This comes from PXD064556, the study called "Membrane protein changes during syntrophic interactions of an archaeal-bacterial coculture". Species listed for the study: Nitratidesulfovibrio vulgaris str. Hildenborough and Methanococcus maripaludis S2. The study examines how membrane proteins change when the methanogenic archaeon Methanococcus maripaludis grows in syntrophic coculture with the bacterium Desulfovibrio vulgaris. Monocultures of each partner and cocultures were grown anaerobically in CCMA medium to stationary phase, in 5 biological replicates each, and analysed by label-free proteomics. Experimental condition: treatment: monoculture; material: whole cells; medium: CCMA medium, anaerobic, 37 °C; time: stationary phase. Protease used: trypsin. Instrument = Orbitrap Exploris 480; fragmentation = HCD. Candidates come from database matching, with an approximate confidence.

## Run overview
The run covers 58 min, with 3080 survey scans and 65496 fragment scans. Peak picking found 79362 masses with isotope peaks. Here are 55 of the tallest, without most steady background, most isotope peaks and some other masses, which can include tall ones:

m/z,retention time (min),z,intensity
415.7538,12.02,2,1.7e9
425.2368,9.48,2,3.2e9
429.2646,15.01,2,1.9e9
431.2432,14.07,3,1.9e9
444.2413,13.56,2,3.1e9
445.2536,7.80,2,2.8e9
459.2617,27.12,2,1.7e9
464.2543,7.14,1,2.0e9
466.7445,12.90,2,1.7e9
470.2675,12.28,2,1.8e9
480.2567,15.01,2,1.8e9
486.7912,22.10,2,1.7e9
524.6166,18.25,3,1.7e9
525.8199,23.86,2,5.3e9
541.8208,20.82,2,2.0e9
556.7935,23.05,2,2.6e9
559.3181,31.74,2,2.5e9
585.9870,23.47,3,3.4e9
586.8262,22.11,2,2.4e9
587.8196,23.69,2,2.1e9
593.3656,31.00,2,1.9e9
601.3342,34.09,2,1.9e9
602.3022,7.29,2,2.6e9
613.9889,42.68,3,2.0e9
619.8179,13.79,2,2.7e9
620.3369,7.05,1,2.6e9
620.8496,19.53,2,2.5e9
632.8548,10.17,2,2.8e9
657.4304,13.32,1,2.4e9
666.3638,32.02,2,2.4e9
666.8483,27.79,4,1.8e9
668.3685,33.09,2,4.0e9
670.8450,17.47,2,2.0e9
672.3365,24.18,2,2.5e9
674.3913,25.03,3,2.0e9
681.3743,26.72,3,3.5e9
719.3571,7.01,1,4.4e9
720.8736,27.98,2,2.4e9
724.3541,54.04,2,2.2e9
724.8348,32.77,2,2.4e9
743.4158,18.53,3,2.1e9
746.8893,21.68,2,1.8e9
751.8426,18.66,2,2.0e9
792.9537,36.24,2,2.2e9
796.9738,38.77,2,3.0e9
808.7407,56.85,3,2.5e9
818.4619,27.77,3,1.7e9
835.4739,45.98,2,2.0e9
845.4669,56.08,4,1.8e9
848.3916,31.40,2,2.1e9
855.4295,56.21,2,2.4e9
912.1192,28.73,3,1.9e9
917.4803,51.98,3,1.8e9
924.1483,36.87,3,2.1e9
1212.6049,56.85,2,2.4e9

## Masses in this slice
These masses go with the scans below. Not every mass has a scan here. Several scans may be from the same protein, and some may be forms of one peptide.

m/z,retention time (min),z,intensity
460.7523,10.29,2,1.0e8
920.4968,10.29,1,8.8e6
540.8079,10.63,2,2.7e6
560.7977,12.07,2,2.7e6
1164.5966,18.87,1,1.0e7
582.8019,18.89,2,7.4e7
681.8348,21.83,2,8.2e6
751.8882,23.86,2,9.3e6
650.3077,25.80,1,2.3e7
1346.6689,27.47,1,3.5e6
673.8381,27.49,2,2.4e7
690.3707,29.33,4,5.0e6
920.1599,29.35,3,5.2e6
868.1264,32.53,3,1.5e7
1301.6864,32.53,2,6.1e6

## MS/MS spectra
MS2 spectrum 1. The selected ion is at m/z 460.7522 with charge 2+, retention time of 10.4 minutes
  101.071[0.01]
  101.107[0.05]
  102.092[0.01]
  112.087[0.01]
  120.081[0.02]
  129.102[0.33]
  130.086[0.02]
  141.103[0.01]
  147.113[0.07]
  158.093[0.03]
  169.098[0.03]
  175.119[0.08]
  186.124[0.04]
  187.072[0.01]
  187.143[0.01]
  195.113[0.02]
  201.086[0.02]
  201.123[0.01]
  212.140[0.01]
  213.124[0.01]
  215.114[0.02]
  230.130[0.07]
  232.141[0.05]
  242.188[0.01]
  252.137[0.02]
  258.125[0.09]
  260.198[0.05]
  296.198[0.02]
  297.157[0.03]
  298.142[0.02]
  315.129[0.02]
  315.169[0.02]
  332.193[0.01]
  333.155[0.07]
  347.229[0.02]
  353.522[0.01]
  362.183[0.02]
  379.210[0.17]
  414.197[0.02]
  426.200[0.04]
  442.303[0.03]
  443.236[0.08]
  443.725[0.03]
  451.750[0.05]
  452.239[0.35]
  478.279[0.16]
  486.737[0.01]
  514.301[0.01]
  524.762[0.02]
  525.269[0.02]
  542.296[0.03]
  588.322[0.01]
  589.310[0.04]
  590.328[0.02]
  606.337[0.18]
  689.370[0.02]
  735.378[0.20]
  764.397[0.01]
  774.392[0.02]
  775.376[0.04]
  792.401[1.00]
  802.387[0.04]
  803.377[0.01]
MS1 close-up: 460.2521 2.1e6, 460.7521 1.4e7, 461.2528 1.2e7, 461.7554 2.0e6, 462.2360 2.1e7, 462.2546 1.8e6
Identified fragments:
175.119 → y_1 +R
232.141 → y_2 +G
379.210 → y_3 +F
478.279 → y_4 +V
606.337 → y_5 +Q
735.378 → y_6 +E
792.401 → y_7 +G
186.124 → b_2 +KG
315.169 → b_3 +E
542.296 → b_5 +QV
689.370 → b_6 +F
158.093 → y_1-17
215.114 → y_2-17
362.183 → y_3-17
589.310 → y_5-17
774.392 → y_7-18
775.376 → y_7-17
169.098 → b_2-17
297.157 → b_3-18
298.142 → b_3-17
426.200 → b_4-17
525.269 → b_5-17
101.107 → a_1
514.301 → a_5
451.750 → parent-18^2
452.239 → parent-17^2
187.072 → internal GE
315.129 → internal GEQ
414.197 → internal GEQV
101.071 → imm(Q)
112.087 → imm(R-17)
120.081 → imm(F)
Sequences that fit:
* KGEQVFGR (confidence 99%)
From: Conserved hypothetical archaeal protein (MMP1223, Q6LXX3)

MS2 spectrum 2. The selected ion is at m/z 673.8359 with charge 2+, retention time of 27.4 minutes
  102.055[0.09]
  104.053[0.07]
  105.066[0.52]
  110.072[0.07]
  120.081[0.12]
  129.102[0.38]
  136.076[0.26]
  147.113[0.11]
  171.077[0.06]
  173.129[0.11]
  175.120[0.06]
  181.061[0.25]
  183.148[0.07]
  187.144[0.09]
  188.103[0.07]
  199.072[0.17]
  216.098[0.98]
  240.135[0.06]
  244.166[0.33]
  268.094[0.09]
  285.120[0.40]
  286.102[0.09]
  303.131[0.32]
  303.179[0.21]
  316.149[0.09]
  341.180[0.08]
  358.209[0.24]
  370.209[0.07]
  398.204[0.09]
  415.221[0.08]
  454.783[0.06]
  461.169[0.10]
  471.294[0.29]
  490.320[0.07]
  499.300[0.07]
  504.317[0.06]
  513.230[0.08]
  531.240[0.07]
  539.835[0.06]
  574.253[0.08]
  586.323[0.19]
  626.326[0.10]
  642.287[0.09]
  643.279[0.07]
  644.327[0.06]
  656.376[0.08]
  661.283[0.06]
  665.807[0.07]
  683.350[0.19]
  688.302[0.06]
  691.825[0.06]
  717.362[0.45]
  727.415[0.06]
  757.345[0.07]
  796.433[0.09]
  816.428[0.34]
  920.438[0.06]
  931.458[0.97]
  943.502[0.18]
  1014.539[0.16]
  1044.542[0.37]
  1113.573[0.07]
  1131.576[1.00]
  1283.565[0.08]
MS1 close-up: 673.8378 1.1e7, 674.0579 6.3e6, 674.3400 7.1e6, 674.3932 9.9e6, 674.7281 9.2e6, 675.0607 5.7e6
Identified fragments:
147.113 → y_1 +K
244.166 → y_2 +P
358.209 → y_3 +N
471.294 → y_4 +L
586.323 → y_5 +D
717.362 → y_6 +M
816.428 → y_7 +V
931.458 → y_8 +D
1044.542 → y_9 +I
1131.576 → y_10 +S
216.098 → b_2 +SQ
303.131 → b_3 +S
531.240 → b_5 +ID
129.102 → y_1-18
341.180 → y_3-17
1113.573 → y_10-18
199.072 → b_2-17
285.120 → b_3-18
286.102 → b_3-17
398.204 → b_4-18
513.230 → b_5-18
188.103 → a_2
316.149 → internal SID
415.221 → internal SIDV
461.169 → internal DVMD
104.053 → imm(M)
Sequences that fit:
* SQSIDVMDLNPK (confidence 99%)
From: Conserved hypothetical archaeal protein (MMP1223, Q6LXX3)

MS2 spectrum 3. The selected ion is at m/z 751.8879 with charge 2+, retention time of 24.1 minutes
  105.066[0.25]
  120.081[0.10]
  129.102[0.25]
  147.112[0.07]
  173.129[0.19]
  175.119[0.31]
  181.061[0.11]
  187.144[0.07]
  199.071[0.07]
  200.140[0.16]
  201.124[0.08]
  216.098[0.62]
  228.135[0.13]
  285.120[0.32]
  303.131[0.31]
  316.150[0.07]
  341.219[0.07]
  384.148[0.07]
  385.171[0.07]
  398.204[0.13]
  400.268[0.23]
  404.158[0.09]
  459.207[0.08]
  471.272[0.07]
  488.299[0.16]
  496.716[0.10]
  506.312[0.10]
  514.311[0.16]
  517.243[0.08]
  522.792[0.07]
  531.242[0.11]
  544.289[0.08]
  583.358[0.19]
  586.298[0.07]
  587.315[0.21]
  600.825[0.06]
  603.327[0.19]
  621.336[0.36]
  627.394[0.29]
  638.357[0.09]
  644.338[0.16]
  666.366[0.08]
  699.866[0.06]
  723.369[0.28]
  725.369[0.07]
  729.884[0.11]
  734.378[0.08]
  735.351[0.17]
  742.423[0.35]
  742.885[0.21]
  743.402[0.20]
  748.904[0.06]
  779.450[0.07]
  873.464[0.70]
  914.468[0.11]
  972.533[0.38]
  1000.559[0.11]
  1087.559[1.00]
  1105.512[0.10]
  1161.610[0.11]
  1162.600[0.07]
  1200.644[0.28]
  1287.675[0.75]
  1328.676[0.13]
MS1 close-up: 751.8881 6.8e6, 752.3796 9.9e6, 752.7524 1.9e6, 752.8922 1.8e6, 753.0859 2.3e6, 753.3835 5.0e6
Against scan 2, the neutral mass is about 156.10 Da heavier. The peaks in common include scan 2's b_2, b_3 and b_5. Shifted by that mass: scan 2's y_2 to 400.268 (y_3 here), y_3 to 514.311 (y_4 here), y_4 to 627.394 (y_5 here), y_5 to 742.423 (y_6 here), y_6 to 873.464 (y_7 here).
Identified fragments:
175.119 → y_1 +R
400.268 → y_3 +PK
514.311 → y_4 +N
627.394 → y_5 +L
742.423 → y_6 +D
873.464 → y_7 +M
972.533 → y_8 +V
1087.559 → y_9 +D
1200.644 → y_10 +I
600.825 → y_10^2
1287.675 → y_11 +S
644.338 → y_11^2
216.098 → b_2 +SQ
303.131 → b_3 +S
531.242 → b_5 +ID
199.071 → b_2-17
285.120 → b_3-18
398.204 → b_4-18
742.885 → parent-18^2
173.129 → internal SI-28
200.140 → internal LN-28
201.124 → internal SI
228.135 → internal LN
316.150 → internal SID
Sequences that fit:
* SQSIDVMDLNPKR (confidence 99%)
From: Conserved hypothetical archaeal protein (MMP1223, Q6LXX3)

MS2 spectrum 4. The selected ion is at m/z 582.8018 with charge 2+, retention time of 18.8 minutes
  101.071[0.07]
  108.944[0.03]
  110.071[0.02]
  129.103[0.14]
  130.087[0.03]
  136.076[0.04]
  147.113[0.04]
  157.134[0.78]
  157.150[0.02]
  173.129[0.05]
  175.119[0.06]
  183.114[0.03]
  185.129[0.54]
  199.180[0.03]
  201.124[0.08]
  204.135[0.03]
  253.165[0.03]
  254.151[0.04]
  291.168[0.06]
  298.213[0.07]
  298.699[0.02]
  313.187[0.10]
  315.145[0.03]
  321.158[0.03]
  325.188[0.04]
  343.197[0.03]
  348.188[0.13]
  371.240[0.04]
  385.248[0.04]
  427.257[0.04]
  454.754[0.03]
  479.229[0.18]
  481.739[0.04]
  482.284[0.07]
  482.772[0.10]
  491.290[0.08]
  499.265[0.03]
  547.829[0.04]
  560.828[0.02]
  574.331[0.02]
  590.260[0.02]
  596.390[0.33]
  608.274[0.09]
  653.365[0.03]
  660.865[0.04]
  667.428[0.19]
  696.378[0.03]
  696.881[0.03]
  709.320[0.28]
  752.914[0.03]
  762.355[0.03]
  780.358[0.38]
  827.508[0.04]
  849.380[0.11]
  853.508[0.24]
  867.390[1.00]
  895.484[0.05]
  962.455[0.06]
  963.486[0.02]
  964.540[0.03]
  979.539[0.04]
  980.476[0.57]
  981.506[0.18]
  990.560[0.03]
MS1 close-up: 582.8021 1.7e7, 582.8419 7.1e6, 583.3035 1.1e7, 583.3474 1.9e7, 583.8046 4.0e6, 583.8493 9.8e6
Identified fragments:
147.113 → y_1 +K
204.135 → y_2 +G
291.168 → y_3 +S
348.188 → y_4 +G
479.229 → y_5 +M
608.274 → y_6 +E
709.320 → y_7 +T
780.358 → y_8 +A
867.390 → y_9 +S
980.476 → y_10 +I
185.129 → b_2 +AI
298.213 → b_3 +I
385.248 → b_4 +S
129.103 → y_1-18
130.087 → y_1-17
590.260 → y_6-18
849.380 → y_9-18
962.455 → y_10-18
481.739 → y_10-18^2
157.134 → a_2
173.129 → internal IS-28
183.114 → internal IS-18
201.124 → internal IS
Sequences that fit:
* AIISATEMGSGK (confidence 99%)
From: Conserved hypothetical archaeal protein (MMP1223, Q6LXX3)
Likely co-fragmented peptide: AIQWAPKPVR/2 at m/z 583.35, with y_1 175.119, b_3 313.187, y_3 371.240, b_4 499.265, y_5 596.390, y_6 667.428, y_7 853.508

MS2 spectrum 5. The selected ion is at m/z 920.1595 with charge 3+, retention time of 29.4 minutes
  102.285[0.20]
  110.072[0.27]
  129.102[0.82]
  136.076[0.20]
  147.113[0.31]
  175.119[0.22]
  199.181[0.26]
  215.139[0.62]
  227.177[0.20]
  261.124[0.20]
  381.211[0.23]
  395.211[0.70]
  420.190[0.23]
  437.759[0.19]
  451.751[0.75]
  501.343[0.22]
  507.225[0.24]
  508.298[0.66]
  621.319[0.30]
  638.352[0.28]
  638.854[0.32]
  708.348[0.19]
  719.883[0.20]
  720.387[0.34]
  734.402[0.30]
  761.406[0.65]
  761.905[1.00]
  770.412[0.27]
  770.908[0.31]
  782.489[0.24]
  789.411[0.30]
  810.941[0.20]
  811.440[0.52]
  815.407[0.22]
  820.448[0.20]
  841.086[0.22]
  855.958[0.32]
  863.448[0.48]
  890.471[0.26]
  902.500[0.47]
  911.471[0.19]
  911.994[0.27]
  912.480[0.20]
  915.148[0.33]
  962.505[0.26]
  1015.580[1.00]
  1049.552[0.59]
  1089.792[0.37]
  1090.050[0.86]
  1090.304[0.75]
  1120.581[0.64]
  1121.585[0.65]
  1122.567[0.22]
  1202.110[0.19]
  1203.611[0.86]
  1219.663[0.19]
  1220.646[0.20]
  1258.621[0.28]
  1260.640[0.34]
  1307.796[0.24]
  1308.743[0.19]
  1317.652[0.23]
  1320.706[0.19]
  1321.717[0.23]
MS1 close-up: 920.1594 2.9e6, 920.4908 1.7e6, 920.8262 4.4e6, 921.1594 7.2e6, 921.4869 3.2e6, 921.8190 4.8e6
Identified fragments:
147.113 → y_1 +K
621.319 → y_6
734.402 → y_7 +L
863.448 → y_8 +E
962.505 → y_9 +V
1049.552 → y_10 +S
1120.581 → y_11 +A
1219.663 → y_12 +V
1320.706 → y_13 +T
789.411 → b_7
395.211 → b_7^2
902.500 → b_8 +I
451.751 → b_8^2
1015.580 → b_9 +L
508.298 → b_9^2
638.352 → b_11^2 +PY
719.883 → b_12^2 +Y
770.412 → b_13^2 +T
129.102 → y_1-18
815.407 → y_15-17^2
761.406 → b_13-18^2
761.905 → b_13-17^2
810.941 → b_14-18^2
811.440 → b_14-17^2
890.471 → b_16-17^2
199.181 → internal IL-28
227.177 → internal IL
261.124 → internal PY
110.072 → imm(H)
136.076 → imm(Y)
638.854 → b_11^2 M+1
720.387 → b_12^2 M+1
770.908 → b_13^2 M+1
1121.585 → y_11 M+1
1321.717 → y_13 M+1
Sequences that fit:
* RVGPNQHILPYYTVASVELGNTTTK (confidence 99%)
From: Conserved hypothetical archaeal protein (MMP1223, Q6LXX3)

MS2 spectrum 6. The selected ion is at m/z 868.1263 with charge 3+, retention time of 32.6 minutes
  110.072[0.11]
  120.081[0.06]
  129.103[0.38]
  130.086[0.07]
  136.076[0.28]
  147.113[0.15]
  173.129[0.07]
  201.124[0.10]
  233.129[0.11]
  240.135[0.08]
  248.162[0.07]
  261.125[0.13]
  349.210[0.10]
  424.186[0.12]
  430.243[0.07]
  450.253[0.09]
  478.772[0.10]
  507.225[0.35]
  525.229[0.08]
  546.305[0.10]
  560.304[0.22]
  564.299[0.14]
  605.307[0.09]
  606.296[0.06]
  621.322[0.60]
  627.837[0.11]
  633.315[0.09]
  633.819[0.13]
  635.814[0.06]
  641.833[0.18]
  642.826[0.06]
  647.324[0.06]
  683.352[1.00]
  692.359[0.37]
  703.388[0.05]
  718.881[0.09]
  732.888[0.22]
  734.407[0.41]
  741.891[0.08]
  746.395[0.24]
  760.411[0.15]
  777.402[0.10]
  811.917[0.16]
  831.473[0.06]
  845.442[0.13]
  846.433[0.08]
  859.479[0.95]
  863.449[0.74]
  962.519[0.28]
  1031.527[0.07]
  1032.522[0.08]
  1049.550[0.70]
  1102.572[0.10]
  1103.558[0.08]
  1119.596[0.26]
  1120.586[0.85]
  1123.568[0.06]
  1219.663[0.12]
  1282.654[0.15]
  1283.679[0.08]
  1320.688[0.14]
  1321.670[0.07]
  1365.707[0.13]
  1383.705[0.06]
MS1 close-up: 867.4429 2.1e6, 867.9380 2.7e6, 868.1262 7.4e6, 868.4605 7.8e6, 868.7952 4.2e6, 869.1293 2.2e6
Against scan 5, this peptide measures about 156.10 Da lighter. Shared peaks include scan 5's y_6, y_7, y_8, y_9, y_10, y_11, y_12 and y_13. Moved by the same mass, divided by the ion's charge: that scan's b_7 to 633.315 (b_6 here), b_8 to 746.395 (b_7 here), b_9 to 859.479 (b_8 here), b_9^2 to 430.243 (b_8^2 here), b_11^2 to 560.304 (b_10^2 here).
Identified fragments:
147.113 → y_1 +K
248.162 → y_2 +T
349.210 → y_3 +T
450.253 → y_4 +T
564.299 → y_5 +N
621.322 → y_6 +G
734.407 → y_7 +L
863.449 → y_8 +E
962.519 → y_9 +V
1049.550 → y_10 +S
1120.586 → y_11 +A
1219.663 → y_12 +V
1320.688 → y_13 +T
633.315 → b_6
746.395 → b_7 +I
859.479 → b_8 +L
430.243 → b_8^2
478.772 → b_9^2 +P
1119.596 → b_10 +Y
560.304 → b_10^2
1282.654 → b_11 +Y
641.833 → b_11^2
1383.705 → b_12 +T
692.359 → b_12^2
741.891 → b_13^2 +V
777.402 → b_14^2 +A
130.086 → y_1-17
845.442 → y_8-18
1031.527 → y_10-18
1032.522 → y_10-17
1103.558 → y_11-17
1102.572 → b_10-17
1365.707 → b_12-18
683.352 → b_12-18^2
732.888 → b_13-18^2
811.917 → b_15-18^2
129.103 → a_2
173.129 → internal TV-28
201.124 → internal TV
233.129 → internal PY-28
261.125 → internal PY
424.186 → internal PYY
703.388 → internal PNQHIL
110.072 → imm(H)
136.076 → imm(Y)
Sequences that fit:
* VGPNQHILPYYTVASVELGNTTTK (confidence 99%)
From: Conserved hypothetical archaeal protein (MMP1223, Q6LXX3)

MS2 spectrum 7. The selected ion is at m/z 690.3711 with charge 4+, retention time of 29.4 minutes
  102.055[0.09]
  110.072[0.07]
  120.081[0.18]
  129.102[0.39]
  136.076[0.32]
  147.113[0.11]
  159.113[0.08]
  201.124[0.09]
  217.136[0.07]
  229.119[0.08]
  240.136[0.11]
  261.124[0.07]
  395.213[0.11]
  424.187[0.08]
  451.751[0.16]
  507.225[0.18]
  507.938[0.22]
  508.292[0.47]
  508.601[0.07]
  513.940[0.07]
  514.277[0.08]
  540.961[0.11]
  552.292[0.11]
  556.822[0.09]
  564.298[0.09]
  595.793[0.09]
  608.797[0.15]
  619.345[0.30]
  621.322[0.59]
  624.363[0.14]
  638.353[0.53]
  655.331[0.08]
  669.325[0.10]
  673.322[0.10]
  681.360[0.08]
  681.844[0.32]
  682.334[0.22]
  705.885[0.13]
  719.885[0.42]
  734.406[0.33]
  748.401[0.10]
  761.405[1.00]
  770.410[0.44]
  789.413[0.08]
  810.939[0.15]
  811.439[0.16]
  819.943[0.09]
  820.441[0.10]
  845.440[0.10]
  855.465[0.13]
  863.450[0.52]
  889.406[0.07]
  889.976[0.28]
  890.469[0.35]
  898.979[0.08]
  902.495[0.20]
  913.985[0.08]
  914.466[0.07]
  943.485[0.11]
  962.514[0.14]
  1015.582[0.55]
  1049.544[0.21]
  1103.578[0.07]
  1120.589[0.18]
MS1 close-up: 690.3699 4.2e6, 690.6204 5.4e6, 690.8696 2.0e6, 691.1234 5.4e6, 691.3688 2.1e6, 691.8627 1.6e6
The same neutral mass as scan 5, at another charge and at about the same time. The peaks in common include scan 5's b_13^2, y_1, y_6, y_7, y_8, y_9, y_10 and y_11.
Identified fragments:
147.113 → y_1 +K
564.298 → y_5
621.322 → y_6 +G
734.406 → y_7 +L
863.450 → y_8 +E
962.514 → y_9 +V
1049.544 → y_10 +S
1120.589 → y_11 +A
789.413 → b_7
395.213 → b_7^2
902.495 → b_8 +I
451.751 → b_8^2
1015.582 → b_9 +L
508.292 → b_9^2
556.822 → b_10^2 +P
638.353 → b_11^2 +Y
719.885 → b_12^2 +Y
770.410 → b_13^2 +T
513.940 → b_13^3
819.943 → b_14^2 +V
855.465 → b_15^2 +A
898.979 → b_16^2 +S
129.102 → y_1-18
845.440 → y_8-18
120.081 → b_2-17^2
761.405 → b_13-18^2
810.939 → b_14-18^2
811.439 → b_14-17^2
889.976 → b_16-18^2
890.469 → b_16-17^2
201.124 → internal TV
229.119 → internal VE
261.124 → internal PY
424.187 → internal PYY
102.055 → imm(E)
110.072 → imm(H)
136.076 → imm(Y)
514.277 → b_13^3 M+1
820.441 → b_14^2 M+1
Sequences that fit:
* RVGPNQHILPYYTVASVELGNTTTK (confidence 99%)
From: Conserved hypothetical archaeal protein (MMP1223, Q6LXX3)

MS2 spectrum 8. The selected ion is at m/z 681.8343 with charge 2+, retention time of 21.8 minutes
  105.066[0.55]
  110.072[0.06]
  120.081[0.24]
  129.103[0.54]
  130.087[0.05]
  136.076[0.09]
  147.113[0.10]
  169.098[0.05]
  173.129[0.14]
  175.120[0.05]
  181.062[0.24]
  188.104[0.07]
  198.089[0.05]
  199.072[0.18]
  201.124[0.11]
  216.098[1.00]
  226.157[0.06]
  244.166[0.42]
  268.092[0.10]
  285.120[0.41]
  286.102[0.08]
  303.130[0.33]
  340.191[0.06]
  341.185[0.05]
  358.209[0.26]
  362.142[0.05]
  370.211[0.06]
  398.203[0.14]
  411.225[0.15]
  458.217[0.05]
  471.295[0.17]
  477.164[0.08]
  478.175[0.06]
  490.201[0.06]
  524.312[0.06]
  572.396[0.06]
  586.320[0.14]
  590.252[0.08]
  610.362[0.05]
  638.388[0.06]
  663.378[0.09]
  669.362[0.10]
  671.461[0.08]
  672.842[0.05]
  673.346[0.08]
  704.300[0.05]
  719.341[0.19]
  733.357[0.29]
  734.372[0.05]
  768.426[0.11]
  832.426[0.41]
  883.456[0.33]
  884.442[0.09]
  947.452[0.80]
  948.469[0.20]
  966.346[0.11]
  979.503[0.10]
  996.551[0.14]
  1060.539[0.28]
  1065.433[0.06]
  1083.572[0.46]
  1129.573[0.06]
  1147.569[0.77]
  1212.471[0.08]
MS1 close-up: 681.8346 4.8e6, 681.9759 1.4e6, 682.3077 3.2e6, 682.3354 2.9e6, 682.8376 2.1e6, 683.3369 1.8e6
Relative to scan 2, this peptide measures about 16.00 Da heavier. Shared peaks include that scan's b_2, b_3, y_1, y_2, y_3, y_4 and y_5. Moved by the same mass: that scan's y_6 to 733.357, y_7 to 832.426, y_8 to 947.452, y_9 to 1060.539, y_10 to 1147.569.
Identified fragments:
147.113 → y_1 +K
244.166 → y_2 +P
358.209 → y_3 +N
471.295 → y_4 +L
586.320 → y_5 +D
733.357 → y_6 +M[Oxidation]
832.426 → y_7 +V
947.452 → y_8 +D
1060.539 → y_9 +I
1147.569 → y_10 +S
216.098 → b_2 +SQ
303.130 → b_3 +S
129.103 → y_1-18
130.087 → y_1-17
226.157 → y_2-18
341.185 → y_3-17
669.362 → y_6-64
768.426 → y_7-64
883.456 → y_8-64
1083.572 → y_10-64
198.089 → b_2-18
199.072 → b_2-17
285.120 → b_3-18
286.102 → b_3-17
398.203 → b_4-18
188.104 → a_2
173.129 → internal SI-28
201.124 → internal SI
477.164 → internal DVM[Oxidation]D
490.201 → internal M[Oxidation]DLN
Sequences that fit:
* SQSIDVM[Oxidation]DLNPK (confidence 99%)
From: Conserved hypothetical archaeal protein (MMP1223, Q6LXX3)

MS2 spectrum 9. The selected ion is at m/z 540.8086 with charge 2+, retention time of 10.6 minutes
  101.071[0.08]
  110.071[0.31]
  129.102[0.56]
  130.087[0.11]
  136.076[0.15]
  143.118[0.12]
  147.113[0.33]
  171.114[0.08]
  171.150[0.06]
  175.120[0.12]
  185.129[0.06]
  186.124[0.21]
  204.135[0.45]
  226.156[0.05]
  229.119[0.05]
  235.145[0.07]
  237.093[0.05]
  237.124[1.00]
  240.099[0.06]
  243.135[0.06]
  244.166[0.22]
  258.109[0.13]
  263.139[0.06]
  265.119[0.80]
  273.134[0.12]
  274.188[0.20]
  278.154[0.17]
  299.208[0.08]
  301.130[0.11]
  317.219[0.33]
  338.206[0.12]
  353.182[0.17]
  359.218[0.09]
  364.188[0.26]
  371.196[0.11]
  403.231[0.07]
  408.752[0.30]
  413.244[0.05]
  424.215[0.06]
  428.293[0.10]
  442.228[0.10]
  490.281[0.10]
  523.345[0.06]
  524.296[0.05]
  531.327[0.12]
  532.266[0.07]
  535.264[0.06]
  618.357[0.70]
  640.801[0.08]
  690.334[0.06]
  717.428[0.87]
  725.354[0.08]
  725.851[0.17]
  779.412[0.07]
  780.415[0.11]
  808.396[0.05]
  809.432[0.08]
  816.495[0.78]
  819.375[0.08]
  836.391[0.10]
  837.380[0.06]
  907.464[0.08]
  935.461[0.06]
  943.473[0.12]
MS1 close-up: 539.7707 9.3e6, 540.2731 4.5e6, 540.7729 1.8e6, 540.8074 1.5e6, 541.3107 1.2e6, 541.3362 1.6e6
Identified fragments:
175.120 → y_1 +R
274.188 → y_2 +V
403.231 → y_3 +E
531.327 → y_4 +K
618.357 → y_5 +S
717.428 → y_6 +V
359.218 → y_6^2
816.495 → y_7 +V
408.752 → y_7^2
490.281 → y_8^2 +Y
265.119 → b_2 +TY
364.188 → b_3 +V
237.124 → a_2
229.119 → internal EV
235.145 → internal YV-28
263.139 → internal YV
136.076 → imm(Y)
Sequences that fit:
* TYVVSKEVR (confidence 99%)
From: Conserved hypothetical archaeal protein (MMP1223, Q6LXX3)

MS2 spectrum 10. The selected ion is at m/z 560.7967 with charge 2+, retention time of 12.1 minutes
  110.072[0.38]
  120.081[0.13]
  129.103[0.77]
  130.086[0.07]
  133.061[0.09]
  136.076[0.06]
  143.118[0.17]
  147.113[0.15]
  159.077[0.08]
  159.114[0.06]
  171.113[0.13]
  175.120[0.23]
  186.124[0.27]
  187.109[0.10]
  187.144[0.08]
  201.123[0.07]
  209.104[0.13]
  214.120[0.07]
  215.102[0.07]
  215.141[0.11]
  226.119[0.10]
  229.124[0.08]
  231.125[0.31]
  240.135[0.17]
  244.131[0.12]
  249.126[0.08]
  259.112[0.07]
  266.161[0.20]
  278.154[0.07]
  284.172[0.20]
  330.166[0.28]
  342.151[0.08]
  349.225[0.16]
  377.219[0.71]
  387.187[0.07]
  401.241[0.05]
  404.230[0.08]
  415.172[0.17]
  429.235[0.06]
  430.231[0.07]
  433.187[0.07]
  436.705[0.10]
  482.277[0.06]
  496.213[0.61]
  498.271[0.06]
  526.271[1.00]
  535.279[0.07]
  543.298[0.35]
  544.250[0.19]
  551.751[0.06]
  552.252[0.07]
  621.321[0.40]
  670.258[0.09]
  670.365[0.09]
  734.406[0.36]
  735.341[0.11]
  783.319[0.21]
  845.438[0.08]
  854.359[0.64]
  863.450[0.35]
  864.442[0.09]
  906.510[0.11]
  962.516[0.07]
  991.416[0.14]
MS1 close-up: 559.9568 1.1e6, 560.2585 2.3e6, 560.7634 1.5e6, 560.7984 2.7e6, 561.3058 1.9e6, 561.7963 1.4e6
Compared with scan 6, the neutral mass is about 1481.78 Da lighter. Recurring here: that scan's y_1, y_6, y_7, y_8 and y_9.
Identified fragments:
147.113 → y_1 +K
621.321 → y_6
734.406 → y_7 +L
863.450 → y_8 +E
962.516 → y_9 +V
159.077 → b_2 +AS
387.187 → b_4 +VE
129.103 → y_1-18
130.086 → y_1-17
845.438 → y_8-18
240.135 → b_3-18
Sequences that fit:
* ASVELGNTTTK (confidence 99%)
From: Conserved hypothetical archaeal protein (MMP1223, Q6LXX3)

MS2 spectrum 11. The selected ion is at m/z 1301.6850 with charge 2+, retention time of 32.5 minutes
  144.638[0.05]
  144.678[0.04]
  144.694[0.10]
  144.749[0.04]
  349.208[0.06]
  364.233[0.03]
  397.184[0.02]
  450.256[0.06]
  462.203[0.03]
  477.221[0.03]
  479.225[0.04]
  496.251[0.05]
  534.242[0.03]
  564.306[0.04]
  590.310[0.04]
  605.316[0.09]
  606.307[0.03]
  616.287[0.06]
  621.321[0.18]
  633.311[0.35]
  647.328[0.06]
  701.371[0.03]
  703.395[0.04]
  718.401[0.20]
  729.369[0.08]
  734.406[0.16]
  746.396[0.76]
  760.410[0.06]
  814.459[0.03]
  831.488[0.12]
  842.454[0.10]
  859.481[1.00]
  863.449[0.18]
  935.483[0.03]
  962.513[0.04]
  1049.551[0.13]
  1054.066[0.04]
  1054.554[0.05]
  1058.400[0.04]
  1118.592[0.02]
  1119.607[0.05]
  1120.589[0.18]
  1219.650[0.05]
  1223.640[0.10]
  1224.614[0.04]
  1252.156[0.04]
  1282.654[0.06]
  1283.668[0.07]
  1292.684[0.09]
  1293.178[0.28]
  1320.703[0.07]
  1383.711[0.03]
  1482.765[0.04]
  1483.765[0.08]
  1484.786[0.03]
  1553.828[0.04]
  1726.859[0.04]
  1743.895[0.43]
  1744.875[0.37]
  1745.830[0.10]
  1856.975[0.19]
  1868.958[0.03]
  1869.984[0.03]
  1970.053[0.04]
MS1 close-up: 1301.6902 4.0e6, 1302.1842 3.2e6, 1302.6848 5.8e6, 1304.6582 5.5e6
Same neutral mass as scan 6, in a different charge state and at about the same time. Shared peaks include scan 6's y_6, y_7, y_8, y_9, y_10, y_11, y_12 and y_13.
Identified fragments:
349.208 → y_3 +TTK
450.256 → y_4 +T
564.306 → y_5 +N
621.321 → y_6 +G
734.406 → y_7 +L
863.449 → y_8 +E
962.513 → y_9 +V
1049.551 → y_10 +S
1120.589 → y_11 +A
1219.650 → y_12 +V
1320.703 → y_13 +T
1483.765 → y_14 +Y
1743.895 → y_16 +PY
1856.975 → y_17 +L
1970.053 → y_18 +I
1054.066 → y_19^2 +H
1223.640 → y_22^2 +PNQ
1252.156 → y_23^2 +G
496.251 → b_5
633.311 → b_6 +H
746.396 → b_7 +I
859.481 → b_8 +L
1119.607 → b_10 +PY
1282.654 → b_11 +Y
1383.711 → b_12 +T
1482.765 → b_13 +V
1553.828 → b_14 +A
1868.958 → b_17 +SVE
1726.859 → y_16-17
479.225 → b_5-17
616.287 → b_6-17
729.369 → b_7-17
842.454 → b_8-17
605.316 → a_6
718.401 → a_7
831.488 → a_8
1292.684 → parent-18^2
1293.178 → parent-17^2
364.233 → internal HIL
397.184 → internal GPNQ
477.221 → internal PNQH
590.310 → internal PNQHI
703.395 → internal PNQHIL
1283.668 → b_11 M+1
Sequences that fit:
* VGPNQHILPYYTVASVELGNTTTK (confidence 99%)
From: Conserved hypothetical archaeal protein (MMP1223, Q6LXX3)

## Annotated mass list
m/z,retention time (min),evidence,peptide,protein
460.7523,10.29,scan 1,KGEQVFGR,Conserved hypothetical archaeal protein (Q6LXX3)
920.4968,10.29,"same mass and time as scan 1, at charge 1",KGEQVFGR,Conserved hypothetical archaeal protein (Q6LXX3)
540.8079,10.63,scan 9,TYVVSKEVR,Conserved hypothetical archaeal protein (Q6LXX3)
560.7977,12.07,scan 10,ASVELGNTTTK,Conserved hypothetical archaeal protein (Q6LXX3)
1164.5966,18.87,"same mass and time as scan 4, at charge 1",AIISATEMGSGK,Conserved hypothetical archaeal protein (Q6LXX3)
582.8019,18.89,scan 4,AIISATEMGSGK,Conserved hypothetical archaeal protein (Q6LXX3)
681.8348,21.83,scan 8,SQSIDVM[Oxidation]DLNPK,Conserved hypothetical archaeal protein (Q6LXX3)
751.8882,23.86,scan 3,SQSIDVMDLNPKR,Conserved hypothetical archaeal protein (Q6LXX3)
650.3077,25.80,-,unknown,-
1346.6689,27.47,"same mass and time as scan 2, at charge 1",SQSIDVMDLNPK,Conserved hypothetical archaeal protein (Q6LXX3)
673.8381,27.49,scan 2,SQSIDVMDLNPK,Conserved hypothetical archaeal protein (Q6LXX3)
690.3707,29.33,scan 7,RVGPNQHILPYYTVASVELGNTTTK,Conserved hypothetical archaeal protein (Q6LXX3)
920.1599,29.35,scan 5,RVGPNQHILPYYTVASVELGNTTTK,Conserved hypothetical archaeal protein (Q6LXX3)
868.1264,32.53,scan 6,VGPNQHILPYYTVASVELGNTTTK,Conserved hypothetical archaeal protein (Q6LXX3)
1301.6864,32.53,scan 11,VGPNQHILPYYTVASVELGNTTTK,Conserved hypothetical archaeal protein (Q6LXX3)

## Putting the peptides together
- Scans 1, 2, 3, 4, 5, 6, 7, 8, 9, 10 and 11: 8 peptides of Conserved hypothetical archaeal protein (MMP1223, Q6LXX3). These scans cover residues 22-79 and 89-96 of its 492 residues.